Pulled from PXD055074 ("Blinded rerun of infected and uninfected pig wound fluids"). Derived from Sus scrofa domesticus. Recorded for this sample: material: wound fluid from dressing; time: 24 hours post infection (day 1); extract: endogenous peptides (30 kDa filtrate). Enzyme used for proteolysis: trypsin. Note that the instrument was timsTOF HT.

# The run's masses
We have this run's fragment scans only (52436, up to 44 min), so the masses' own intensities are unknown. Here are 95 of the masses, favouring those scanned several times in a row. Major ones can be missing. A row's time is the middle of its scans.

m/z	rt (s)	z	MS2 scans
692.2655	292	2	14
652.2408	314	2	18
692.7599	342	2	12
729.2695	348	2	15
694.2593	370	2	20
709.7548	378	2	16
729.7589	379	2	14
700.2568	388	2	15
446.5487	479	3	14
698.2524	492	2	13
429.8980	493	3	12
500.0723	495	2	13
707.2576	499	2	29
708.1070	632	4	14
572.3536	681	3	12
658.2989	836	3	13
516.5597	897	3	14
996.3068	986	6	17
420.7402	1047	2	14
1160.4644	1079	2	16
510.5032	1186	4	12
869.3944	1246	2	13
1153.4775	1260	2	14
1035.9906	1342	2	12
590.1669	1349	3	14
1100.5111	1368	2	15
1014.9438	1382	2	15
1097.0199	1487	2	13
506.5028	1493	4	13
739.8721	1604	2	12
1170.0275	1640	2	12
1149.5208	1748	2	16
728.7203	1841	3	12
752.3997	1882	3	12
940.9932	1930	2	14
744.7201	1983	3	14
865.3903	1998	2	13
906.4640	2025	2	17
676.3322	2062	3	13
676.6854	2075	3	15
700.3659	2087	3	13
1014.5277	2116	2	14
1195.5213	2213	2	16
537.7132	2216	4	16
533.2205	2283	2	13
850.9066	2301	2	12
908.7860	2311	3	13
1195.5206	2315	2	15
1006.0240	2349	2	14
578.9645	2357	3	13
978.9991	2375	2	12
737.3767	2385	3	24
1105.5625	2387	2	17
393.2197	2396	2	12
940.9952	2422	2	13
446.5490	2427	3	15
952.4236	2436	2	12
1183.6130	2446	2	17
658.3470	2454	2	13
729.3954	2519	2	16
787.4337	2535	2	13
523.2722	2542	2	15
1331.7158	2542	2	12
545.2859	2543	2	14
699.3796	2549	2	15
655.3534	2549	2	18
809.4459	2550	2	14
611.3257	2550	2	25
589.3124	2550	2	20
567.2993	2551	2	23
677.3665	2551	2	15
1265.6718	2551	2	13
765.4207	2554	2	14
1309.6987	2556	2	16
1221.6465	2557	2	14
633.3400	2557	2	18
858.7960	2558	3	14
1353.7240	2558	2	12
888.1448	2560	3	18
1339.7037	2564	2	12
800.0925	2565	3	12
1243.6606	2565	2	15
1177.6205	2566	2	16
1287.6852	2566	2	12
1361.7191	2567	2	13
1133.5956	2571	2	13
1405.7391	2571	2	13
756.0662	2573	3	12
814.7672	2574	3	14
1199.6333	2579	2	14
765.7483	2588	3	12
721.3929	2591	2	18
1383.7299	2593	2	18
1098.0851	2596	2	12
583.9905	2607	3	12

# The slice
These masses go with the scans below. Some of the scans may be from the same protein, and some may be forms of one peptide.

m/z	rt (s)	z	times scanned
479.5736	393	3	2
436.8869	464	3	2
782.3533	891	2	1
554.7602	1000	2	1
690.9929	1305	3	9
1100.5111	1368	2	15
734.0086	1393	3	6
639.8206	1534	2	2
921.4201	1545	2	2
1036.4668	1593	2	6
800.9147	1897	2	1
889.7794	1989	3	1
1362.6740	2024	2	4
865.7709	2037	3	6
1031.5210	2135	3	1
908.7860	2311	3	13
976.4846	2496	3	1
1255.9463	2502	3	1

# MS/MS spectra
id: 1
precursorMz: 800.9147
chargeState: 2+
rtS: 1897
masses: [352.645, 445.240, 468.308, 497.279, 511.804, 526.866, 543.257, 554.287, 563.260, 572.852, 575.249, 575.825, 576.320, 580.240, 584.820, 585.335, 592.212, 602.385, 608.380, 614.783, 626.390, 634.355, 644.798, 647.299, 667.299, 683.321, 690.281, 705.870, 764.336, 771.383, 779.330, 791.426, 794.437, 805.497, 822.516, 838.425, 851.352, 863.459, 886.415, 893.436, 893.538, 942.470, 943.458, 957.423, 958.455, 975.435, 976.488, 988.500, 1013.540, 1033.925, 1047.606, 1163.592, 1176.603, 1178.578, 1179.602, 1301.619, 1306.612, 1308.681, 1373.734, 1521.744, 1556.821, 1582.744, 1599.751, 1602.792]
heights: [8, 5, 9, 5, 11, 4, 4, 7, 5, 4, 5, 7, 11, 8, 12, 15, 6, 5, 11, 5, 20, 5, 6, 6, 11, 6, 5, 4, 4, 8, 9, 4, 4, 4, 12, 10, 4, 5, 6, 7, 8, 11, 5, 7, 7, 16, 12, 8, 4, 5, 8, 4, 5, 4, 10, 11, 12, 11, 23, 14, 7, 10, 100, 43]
Candidate sequences:
- ILLQGTPVAQM(+15.99)VEDA (confidence 60%)
From: Complement C3 (C3, P01025), if the peptide is right
Peak annotations: 608.380 is b6-H2O, 626.390 is b6, 690.281 is y6-H2O, 779.330 is y7, 805.497 is b8-NH3, 822.516 is b8, 893.538 is b9, 957.423 is y9-H2O, 975.435 is y9

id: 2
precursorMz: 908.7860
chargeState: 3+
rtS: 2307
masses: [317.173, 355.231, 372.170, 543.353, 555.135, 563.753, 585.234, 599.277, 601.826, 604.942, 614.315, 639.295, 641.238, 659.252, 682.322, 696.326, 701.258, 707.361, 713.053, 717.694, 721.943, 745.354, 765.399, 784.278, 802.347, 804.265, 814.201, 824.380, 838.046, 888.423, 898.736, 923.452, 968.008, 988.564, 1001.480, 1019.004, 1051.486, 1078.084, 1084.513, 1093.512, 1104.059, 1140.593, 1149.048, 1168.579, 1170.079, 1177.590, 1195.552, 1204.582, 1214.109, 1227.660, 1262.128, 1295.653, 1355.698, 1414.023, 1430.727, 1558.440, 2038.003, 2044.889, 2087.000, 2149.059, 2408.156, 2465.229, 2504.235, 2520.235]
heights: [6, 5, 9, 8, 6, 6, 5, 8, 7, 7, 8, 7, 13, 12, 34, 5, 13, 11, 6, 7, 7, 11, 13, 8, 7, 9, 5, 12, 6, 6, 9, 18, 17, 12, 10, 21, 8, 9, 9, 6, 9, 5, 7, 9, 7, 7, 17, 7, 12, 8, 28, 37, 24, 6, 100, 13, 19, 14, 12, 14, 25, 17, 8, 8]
Candidate sequences:
- EEIPPADLSDQVPDTESETKILLQG (confidence 90%)
From: Complement C3 (C3, P01025)
Peak annotations: 355.231 is internal LLQ, 372.170 is b3, 543.353 is y5, 659.252 is internal PDTESE, 707.361 is y13-NH3^2+, 765.399 is y14^2+, 988.564 is y9, 1168.579 is y22-NH3^2+, 1195.552 is b11, 1204.582 is b22^2+, 1430.727 is y13, 2408.156 is b22, 2504.235 is b23-NH3

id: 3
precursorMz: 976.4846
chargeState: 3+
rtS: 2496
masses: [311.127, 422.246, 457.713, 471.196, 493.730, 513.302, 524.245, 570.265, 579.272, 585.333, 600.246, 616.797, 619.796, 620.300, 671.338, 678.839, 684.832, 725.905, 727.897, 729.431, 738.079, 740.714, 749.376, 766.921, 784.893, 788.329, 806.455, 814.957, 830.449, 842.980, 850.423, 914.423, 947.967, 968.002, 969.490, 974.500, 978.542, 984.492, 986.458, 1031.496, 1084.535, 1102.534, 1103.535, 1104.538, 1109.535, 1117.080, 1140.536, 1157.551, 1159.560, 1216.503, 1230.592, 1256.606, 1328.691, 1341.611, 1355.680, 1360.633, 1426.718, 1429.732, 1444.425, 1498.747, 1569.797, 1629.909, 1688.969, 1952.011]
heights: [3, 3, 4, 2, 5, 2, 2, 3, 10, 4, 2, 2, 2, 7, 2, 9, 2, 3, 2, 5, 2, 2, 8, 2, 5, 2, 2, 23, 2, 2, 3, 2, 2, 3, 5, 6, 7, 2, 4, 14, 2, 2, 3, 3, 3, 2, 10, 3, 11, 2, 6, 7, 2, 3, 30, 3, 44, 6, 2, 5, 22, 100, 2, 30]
Candidate sequences:
- (+42.01)-SAEREVAEAATVVAAAEAGAGEDASSQLPK (confidence 90%)
From: Synaptic vesicle membrane protein VAT-1 homolog (VAT1, A0A8D0YLH0)
Peak annotations: 457.713 is b8^2+, 570.265 is b11-H2O^2+, 579.272 is b11^2+, 619.796 is b12-H2O^2+, 620.300 is b12-NH3^2+, 749.376 is b15^2+, 784.893 is b16^2+, 914.423 is b8, 1031.496 is y10, 1084.535 is y11-H2O, 1102.534 is y11, 1157.551 is b11, 1159.560 is y12, 1230.592 is y13, 1256.606 is b12, 1341.611 is y14-H2O, 1355.680 is b13, 1426.718 is b14

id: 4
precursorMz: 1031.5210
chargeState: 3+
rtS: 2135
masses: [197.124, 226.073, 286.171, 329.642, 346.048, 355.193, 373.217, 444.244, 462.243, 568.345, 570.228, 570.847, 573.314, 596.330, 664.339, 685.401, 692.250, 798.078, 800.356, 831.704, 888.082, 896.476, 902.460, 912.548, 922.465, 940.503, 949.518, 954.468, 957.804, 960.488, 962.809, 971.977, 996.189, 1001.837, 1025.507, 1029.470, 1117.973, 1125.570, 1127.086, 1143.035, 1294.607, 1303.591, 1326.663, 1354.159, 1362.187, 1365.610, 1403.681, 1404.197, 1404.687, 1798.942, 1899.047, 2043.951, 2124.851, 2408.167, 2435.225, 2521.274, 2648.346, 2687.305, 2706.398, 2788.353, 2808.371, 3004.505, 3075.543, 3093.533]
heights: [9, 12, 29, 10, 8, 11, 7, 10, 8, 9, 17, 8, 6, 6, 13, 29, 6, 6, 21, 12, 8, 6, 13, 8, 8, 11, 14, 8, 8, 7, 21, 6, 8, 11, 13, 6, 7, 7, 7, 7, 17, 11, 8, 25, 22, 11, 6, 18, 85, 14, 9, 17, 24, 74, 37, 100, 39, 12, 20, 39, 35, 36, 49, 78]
Relative to scan 2, this peptide measures about 368.20 Da heavier. Shared peaks include that scan's b22. Shifted by that mass, divided by the ion's charge: that scan's y13 to 1798.942 (y17 here), y14^2+ to 949.518 (y18^2+ here).
Candidate sequences:
- EEIPPADLSDQVPDTESETKILLQGTPVA (confidence 65%)
From: Complement C3 (C3, P01025), if the peptide is right
Peak annotations: 286.171 is y3, 444.244 is y5, 570.847 is y11^2+, 685.401 is y7, 940.503 is y18-H2O^2+, 949.518 is y18^2+, 1025.507 is precursor-H2O^3+, 1294.607 is b12, 1404.197 is b26^2+, 1798.942 is y17, 2408.167 is b22, 2521.274 is b23

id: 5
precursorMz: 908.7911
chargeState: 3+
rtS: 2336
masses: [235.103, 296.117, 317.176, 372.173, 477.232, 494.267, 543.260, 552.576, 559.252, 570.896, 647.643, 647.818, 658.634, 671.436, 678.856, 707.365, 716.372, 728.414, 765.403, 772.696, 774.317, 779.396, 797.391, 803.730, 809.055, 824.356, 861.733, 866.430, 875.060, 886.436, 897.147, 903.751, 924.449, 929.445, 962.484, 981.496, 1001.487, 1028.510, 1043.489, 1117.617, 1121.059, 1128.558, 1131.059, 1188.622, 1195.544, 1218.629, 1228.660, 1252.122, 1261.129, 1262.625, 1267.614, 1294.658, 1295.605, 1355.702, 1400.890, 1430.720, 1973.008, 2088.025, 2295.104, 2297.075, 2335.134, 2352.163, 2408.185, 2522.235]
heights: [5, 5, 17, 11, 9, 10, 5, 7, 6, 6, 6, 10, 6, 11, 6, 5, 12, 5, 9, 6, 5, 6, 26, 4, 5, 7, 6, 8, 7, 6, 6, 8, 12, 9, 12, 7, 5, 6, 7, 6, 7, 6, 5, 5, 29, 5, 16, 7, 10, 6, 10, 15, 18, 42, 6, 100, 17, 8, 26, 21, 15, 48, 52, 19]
The same precursor as scan 2 and at about the same time. The peaks in common include that scan's b3, b11, b22, y13 and y14^2+.
Candidate sequences:
- EEIPPADLSDQVPDTESETKILLQG (confidence 90%)
From: Complement C3 (C3, P01025)
Peak annotations: 317.176 is y3, 372.173 is b3, 671.436 is y6, 707.365 is y13-NH3^2+, 765.403 is y14^2+, 1117.617 is y10, 1128.558 is y21^2+, 1195.544 is b11, 1252.122 is b23-H2O^2+, 1261.129 is b23^2+, 1430.720 is y13, 1973.008 is y18, 2088.025 is y19, 2295.104 is b21, 2335.134 is y22-H2O, 2408.185 is b22

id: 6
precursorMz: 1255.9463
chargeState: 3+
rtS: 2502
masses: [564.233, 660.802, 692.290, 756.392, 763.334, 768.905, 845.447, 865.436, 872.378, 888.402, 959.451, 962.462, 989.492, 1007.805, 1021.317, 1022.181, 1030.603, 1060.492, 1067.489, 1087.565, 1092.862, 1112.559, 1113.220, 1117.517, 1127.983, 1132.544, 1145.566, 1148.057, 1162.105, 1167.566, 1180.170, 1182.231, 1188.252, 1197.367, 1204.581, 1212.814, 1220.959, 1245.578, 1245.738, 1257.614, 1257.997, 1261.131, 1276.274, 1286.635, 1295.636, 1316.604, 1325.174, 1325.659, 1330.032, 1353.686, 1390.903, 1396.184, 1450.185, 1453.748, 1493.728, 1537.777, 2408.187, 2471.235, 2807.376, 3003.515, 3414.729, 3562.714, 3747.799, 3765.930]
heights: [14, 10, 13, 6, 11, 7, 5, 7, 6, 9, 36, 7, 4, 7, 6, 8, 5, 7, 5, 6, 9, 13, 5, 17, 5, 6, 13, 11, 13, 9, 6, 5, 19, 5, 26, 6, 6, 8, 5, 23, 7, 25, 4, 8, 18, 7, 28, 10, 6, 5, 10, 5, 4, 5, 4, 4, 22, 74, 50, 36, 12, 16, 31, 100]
Candidate sequences:
- EEIPPADLSDQVPDTESETKILLQGTPVAQMVEDA (confidence 90%)
From: Complement C3 (C3, P01025)
Peak annotations: 564.233 is y5, 692.290 is y6, 763.334 is y7, 865.436 is b8, 959.451 is y9, 1060.492 is y10, 1067.489 is b10, 1117.517 is y11, 1148.057 is b21^2+, 1204.581 is b22^2+, 1245.578 is y12, 1261.131 is b23^2+, 1325.174 is b24^2+, 1353.686 is b25^2+, 1453.748 is y14-H2O, 1493.728 is b28-NH3^2+, 1537.777 is b29^2+, 2408.187 is b22, 2807.376 is b26, 3003.515 is b28, 3414.729 is b32-H2O

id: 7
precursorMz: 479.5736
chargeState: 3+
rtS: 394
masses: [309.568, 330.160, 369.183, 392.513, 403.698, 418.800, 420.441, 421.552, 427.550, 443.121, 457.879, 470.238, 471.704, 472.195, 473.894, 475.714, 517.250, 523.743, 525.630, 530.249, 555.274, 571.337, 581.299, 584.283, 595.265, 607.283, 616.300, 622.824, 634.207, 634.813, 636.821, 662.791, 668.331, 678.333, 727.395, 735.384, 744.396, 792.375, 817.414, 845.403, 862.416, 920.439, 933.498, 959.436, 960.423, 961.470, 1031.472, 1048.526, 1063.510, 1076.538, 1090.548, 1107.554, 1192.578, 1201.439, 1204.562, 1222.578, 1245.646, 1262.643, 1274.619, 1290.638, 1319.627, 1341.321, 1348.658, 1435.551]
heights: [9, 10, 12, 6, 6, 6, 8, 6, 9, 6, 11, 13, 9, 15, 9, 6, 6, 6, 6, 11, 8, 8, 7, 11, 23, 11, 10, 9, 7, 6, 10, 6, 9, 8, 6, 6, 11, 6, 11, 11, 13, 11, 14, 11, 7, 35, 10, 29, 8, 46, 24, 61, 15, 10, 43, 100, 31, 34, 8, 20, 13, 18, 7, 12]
Candidate sequences:
- TLDPEHKGQQGVQ (confidence 95%)
From: Complement C3 (C3, P01025)
Peak annotations: 330.160 is b3, 473.894 is precursor-NH3^3+, 616.300 is y6, 636.821 is b12-H2O^2+, 668.331 is y12^2+, 744.396 is y7, 1107.554 is y10, 1204.562 is y11-H2O, 1222.578 is y11, 1262.643 is a12, 1290.638 is b12

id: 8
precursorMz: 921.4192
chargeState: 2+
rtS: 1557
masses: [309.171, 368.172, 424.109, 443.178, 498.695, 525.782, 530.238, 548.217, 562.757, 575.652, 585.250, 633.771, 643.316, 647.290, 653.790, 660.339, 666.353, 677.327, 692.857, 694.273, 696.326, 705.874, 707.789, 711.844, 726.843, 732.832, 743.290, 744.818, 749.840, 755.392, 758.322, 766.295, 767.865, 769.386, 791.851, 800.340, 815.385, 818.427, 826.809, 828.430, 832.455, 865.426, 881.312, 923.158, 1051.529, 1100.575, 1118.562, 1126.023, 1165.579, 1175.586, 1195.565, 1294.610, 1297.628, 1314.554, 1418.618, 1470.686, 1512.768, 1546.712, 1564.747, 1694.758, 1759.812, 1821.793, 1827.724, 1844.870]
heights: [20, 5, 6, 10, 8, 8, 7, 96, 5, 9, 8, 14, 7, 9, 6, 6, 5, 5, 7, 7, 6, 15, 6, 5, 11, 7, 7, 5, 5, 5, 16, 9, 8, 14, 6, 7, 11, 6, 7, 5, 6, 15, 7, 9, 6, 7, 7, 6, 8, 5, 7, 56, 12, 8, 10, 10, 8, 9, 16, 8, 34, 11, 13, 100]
Candidate sequences:
- EEIPPADLSDQVPDTES (confidence 70%)
From: Complement C3 (C3, P01025), if the peptide is right
Peak annotations: 443.178 is internal PDTE, 548.217 is y5, 647.290 is y6, 758.322 is y7-NH3, 865.426 is b8, 1195.565 is b11, 1294.610 is b12, 1470.686 is y14, 1694.758 is y16-H2O

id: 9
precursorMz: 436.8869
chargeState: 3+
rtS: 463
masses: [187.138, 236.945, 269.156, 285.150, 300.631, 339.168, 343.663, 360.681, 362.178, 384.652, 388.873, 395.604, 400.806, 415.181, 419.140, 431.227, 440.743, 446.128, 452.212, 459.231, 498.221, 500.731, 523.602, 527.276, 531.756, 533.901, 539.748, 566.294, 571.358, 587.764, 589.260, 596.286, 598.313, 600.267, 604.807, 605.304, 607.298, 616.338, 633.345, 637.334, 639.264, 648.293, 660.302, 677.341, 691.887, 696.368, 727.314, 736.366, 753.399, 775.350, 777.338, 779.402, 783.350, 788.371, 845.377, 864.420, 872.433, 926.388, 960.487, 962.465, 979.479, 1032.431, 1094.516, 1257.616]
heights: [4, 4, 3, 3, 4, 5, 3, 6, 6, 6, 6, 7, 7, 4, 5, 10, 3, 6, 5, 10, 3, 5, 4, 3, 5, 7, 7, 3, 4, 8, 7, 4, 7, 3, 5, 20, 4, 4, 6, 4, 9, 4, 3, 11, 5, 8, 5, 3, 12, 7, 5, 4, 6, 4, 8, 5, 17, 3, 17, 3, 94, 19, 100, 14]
Relative to scan 7, this peptide measures about 128.06 Da lighter. Shifted by that mass: scan 7's y7 to 616.338 (y6 here), y10 to 979.479 (y9 here), y11 to 1094.516 (y10 here).
Candidate sequences:
- TLDPEHKGQQGV (confidence 99%)
From: Complement C3 (C3, P01025)
Peak annotations: 431.227 is y4, 587.764 is b11-NH3^2+, 596.286 is b11^2+, 616.338 is y6, 736.366 is y7-NH3, 753.399 is y7, 864.420 is y8-H2O, 962.465 is y9-NH3, 979.479 is y9, 1094.516 is y10

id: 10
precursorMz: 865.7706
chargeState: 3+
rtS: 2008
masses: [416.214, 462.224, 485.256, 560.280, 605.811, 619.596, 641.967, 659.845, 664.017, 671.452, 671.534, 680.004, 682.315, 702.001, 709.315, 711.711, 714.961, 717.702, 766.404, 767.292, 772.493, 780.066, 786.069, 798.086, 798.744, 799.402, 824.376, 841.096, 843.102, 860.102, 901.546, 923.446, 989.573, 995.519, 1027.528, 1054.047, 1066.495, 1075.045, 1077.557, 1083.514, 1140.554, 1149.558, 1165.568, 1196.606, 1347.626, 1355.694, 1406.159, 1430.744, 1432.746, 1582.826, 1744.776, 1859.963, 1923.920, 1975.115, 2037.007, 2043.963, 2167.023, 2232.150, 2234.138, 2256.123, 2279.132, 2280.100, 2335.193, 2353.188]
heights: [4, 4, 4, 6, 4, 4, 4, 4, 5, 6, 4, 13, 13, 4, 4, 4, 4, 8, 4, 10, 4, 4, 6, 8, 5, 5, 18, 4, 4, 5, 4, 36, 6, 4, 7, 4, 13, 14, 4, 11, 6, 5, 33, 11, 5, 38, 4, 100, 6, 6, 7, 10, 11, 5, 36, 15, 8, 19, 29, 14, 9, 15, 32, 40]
Candidate sequences: none found

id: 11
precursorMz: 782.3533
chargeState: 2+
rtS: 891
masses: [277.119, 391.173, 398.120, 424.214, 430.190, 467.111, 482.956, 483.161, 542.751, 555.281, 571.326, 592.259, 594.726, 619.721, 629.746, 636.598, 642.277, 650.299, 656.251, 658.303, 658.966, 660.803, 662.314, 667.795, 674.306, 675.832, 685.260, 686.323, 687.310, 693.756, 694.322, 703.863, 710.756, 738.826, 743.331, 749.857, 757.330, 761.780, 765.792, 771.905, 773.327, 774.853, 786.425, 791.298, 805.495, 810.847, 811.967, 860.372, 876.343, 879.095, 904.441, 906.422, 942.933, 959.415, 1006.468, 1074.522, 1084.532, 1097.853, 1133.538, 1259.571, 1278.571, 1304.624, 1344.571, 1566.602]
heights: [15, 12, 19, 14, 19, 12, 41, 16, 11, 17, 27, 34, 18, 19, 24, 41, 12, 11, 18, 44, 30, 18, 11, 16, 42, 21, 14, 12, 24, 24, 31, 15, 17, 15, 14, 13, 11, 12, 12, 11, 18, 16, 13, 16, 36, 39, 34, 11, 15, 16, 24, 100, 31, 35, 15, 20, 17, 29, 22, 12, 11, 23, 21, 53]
Candidate sequences: no reliable match

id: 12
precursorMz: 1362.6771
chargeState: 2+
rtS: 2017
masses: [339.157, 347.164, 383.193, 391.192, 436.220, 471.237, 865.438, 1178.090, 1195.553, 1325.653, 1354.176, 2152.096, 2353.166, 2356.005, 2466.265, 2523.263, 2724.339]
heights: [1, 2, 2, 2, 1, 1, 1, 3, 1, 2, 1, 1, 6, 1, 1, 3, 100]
Candidate sequences:
- EEIPPADLSDQVPDTESETKILLQG (confidence 60%)
From: Complement C3 (C3, P01025), if the peptide is right
Peak annotations: 865.438 is b8, 1195.553 is b11, 1354.176 is precursor-NH3^2+, 2353.166 is y22, 2466.265 is y23, 2724.339 is precursor

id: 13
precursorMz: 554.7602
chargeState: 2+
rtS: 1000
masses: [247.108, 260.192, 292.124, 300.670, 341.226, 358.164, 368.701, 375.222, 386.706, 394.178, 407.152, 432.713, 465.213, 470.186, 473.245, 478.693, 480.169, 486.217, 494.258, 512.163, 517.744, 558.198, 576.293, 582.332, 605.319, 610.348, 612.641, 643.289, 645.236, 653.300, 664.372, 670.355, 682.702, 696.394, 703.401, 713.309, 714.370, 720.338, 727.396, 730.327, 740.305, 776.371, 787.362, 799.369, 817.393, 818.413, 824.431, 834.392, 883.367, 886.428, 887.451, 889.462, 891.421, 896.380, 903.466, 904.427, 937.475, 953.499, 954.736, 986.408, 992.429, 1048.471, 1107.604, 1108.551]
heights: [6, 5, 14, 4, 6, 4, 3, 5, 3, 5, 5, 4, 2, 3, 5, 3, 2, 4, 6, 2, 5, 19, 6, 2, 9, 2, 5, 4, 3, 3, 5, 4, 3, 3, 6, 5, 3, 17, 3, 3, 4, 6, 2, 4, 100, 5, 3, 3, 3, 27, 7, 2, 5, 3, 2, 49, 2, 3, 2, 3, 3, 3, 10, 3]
Candidate sequences:
- GFSPDTEDLK (confidence 99%)
From: Complement C3 (C3, P01025)
Peak annotations: 260.192 is y2, 292.124 is b3, 375.222 is y3, 517.744 is y9-NH3^2+, 558.198 is internal PDTED, 605.319 is y5, 720.338 is y6, 799.369 is y7-H2O, 817.393 is y7, 886.428 is y8-H2O, 904.427 is y8

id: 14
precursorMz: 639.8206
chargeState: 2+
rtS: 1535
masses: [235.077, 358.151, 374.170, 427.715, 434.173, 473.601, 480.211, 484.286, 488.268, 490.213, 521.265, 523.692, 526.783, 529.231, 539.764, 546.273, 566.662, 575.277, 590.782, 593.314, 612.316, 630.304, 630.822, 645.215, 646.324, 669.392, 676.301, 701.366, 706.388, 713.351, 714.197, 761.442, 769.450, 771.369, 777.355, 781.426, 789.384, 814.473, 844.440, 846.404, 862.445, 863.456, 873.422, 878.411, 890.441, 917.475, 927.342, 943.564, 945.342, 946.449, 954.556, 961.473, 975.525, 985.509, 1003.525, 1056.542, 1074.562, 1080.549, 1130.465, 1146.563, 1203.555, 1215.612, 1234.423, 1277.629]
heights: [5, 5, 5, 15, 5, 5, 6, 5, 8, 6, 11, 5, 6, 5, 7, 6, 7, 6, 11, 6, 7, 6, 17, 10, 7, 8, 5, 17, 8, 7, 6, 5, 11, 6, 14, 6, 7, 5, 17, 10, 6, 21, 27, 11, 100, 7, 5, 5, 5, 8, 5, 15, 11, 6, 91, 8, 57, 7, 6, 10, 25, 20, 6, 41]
Candidate sequences:
- ENERFTLIAEG (confidence 99%)
From: a variant or close relative of Complement C3 (C3, P01025)
Peak annotations: 630.822 is precursor-H2O^2+, 676.301 is b5, 777.355 is b6, 862.445 is a7, 890.441 is b7, 975.525 is a8, 985.509 is b8-H2O, 1003.525 is b8, 1056.542 is b9-H2O, 1074.562 is b9

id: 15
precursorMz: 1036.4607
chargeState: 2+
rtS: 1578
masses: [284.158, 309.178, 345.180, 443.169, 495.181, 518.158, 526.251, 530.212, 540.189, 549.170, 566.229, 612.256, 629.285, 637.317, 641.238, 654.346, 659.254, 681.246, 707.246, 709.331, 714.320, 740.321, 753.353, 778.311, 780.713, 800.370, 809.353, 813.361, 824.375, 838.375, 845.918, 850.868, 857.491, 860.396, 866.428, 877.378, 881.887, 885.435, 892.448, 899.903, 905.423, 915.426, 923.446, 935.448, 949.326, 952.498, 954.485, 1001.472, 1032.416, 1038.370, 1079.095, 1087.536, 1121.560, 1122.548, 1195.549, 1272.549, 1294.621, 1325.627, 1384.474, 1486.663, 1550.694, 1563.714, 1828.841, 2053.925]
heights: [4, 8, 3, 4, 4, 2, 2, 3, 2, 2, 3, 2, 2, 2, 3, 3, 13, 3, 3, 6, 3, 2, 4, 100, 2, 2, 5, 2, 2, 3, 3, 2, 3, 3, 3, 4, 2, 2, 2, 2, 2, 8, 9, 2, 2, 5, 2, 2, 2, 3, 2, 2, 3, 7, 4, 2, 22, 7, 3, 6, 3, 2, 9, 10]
Candidate sequences:
- EEIPPADLSDQVPDTESET (confidence 90%)
From: Complement C3 (C3, P01025)
Peak annotations: 530.212 is internal PDTES, 566.229 is y5, 637.317 is b6, 659.254 is internal PDTESE, 778.311 is y7, 877.378 is y8, 1195.549 is b11, 1294.621 is b12

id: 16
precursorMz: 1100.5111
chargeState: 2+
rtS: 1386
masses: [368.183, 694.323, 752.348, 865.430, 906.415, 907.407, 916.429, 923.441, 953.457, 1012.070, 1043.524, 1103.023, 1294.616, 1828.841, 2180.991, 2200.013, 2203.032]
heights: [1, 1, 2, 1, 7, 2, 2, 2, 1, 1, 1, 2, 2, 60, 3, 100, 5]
Relative to scan 15, the neutral mass is about 128.10 Da heavier. The peaks in common include scan 15's b12. Shifted by that mass: scan 15's y5 to 694.323 (y6 here), y7 to 906.415 (y8 here).
Candidate sequences:
- EEIPPADLSDQVPDTESETK (confidence 90%)
From: Complement C3 (C3, P01025)
Peak annotations: 694.323 is y6, 752.348 is b7, 865.430 is b8, 906.415 is y8, 1294.616 is b12, 1828.841 is y17, 2200.013 is precursor

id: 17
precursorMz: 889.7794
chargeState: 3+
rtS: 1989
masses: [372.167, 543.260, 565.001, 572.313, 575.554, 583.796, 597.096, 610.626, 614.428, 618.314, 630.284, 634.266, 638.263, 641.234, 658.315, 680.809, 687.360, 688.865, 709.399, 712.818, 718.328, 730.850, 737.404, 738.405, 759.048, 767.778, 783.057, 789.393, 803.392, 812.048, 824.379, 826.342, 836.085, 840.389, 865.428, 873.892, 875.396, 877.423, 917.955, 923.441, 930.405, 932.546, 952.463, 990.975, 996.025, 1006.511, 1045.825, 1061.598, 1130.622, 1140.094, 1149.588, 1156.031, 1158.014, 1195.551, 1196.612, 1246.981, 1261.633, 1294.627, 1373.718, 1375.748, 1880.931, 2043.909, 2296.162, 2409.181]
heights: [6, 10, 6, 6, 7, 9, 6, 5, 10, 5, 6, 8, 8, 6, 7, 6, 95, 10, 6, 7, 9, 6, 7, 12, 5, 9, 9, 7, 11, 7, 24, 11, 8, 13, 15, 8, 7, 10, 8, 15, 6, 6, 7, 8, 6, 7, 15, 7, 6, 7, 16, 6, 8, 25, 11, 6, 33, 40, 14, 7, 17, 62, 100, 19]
Against scan 16, this peptide measures about 467.31 Da heavier. Recurring here: that scan's b8 and b12. Moved by the same mass: that scan's y8 to 1373.718 (y12 here), y17 to 2296.162 (y21 here).
Candidate sequences:
- EEIPPADLSDQVPDTESETKILLQ (confidence 85%)
From: Complement C3 (C3, P01025)
Peak annotations: 572.313 is y10-H2O^2+, 614.428 is y5, 687.360 is y12^2+, 865.428 is b8, 952.463 is b9, 1195.551 is b11, 1196.612 is y22-NH3^2+, 1294.627 is b12, 1373.718 is y12, 2296.162 is y21

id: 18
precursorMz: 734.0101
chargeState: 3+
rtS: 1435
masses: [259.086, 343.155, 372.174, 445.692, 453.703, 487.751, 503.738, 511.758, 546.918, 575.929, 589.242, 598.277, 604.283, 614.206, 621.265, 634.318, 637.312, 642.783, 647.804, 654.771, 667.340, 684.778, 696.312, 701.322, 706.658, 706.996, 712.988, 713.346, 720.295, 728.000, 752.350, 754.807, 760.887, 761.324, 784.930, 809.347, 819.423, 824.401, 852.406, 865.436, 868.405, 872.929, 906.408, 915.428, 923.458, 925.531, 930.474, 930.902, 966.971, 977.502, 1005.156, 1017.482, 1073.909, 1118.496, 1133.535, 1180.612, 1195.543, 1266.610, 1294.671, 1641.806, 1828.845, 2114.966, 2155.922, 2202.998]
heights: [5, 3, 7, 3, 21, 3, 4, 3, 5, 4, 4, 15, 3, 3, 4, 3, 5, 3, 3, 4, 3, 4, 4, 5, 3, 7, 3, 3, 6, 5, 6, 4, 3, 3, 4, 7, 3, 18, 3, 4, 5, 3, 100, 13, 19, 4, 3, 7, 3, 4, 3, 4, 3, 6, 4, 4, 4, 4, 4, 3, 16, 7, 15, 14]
Same neutral mass as scan 16, at another charge. The peaks in common include that scan's b7, b8, y8 and y17.
Candidate sequences:
- EEIPPADLSDQVPDTESETK (confidence 90%)
From: Complement C3 (C3, P01025)
Peak annotations: 372.174 is b3, 453.703 is y8^2+, 637.312 is b6, 728.000 is precursor-H2O^3+, 752.350 is b7, 809.347 is y7, 865.436 is b8, 906.408 is y8, 1133.535 is y10, 1195.543 is b11, 1828.845 is y17

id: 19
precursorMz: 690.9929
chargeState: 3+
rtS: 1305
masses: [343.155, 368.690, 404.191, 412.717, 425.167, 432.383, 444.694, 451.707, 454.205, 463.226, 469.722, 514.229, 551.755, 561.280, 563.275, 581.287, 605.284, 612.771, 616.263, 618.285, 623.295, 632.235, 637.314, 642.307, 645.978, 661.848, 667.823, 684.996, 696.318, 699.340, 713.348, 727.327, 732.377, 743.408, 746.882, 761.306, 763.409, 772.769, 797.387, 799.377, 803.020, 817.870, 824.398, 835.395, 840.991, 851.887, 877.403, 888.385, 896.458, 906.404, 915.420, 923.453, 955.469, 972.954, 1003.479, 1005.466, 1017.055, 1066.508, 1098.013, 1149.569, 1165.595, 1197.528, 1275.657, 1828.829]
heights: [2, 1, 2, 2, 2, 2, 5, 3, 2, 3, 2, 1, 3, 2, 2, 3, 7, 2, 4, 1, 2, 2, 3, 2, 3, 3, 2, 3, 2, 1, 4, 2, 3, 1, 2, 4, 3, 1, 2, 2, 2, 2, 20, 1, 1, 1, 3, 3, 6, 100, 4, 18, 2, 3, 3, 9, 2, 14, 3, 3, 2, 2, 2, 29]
Relative to scan 16, this peptide measures about 129.05 Da lighter. The peaks in common include scan 16's y8 and y17. Shifted by that mass: scan 16's b7 to 623.295 (b6 here).
Candidate sequences:
- EIPPADLSDQVPDTESETK (confidence 90%)
From: Complement C3 (C3, P01025)
Peak annotations: 444.694 is y8-H2O^2+, 581.287 is internal PPADLS, 605.284 is b6-H2O, 616.263 is y11-NH3^2+, 623.295 is b6, 684.996 is precursor-H2O^3+, 817.870 is y15^2+, 888.385 is y8-H2O, 906.404 is y8, 1005.466 is y9, 1066.508 is b10, 1165.595 is b11, 1828.829 is y17

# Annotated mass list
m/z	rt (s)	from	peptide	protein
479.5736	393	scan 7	TLDPEHKGQQGVQ	C3
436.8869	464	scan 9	TLDPEHKGQQGV	C3
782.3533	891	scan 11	unknown	-
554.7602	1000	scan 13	GFSPDTEDLK	C3
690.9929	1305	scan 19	EIPPADLSDQVPDTESETK	C3
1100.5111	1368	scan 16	EEIPPADLSDQVPDTESETK	C3
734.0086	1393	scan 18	EEIPPADLSDQVPDTESETK	C3
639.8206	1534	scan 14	ENERFTLIAEG	a variant or close relative of C3
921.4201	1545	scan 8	EEIPPADLSDQVPDTES (uncertain)	C3, if the peptide is right
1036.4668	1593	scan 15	EEIPPADLSDQVPDTESET	C3
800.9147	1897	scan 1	ILLQGTPVAQM(+15.99)VEDA (uncertain)	C3, if the peptide is right
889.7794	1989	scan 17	EEIPPADLSDQVPDTESETKILLQ	C3
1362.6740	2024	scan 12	EEIPPADLSDQVPDTESETKILLQG (uncertain)	C3, if the peptide is right
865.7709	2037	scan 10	unknown	-
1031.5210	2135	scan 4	EEIPPADLSDQVPDTESETKILLQGTPVA (uncertain)	C3, if the peptide is right
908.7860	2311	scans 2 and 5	EEIPPADLSDQVPDTESETKILLQG	C3
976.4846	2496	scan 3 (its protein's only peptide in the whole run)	(+42.01)-SAEREVAEAATVVAAAEAGAGEDASSQLPK	VAT1 (rests on one peptide)
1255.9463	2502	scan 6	EEIPPADLSDQVPDTESETKILLQGTPVAQMVEDA	C3

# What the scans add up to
- Scans 2, 5, 6, 7, 9, 13, 14, 15, 16, 17, 18 and 19: 10 peptides of Complement C3 (C3, P01025) or of its close relatives. Scans 1, 4, 8 and 12 may belong here too.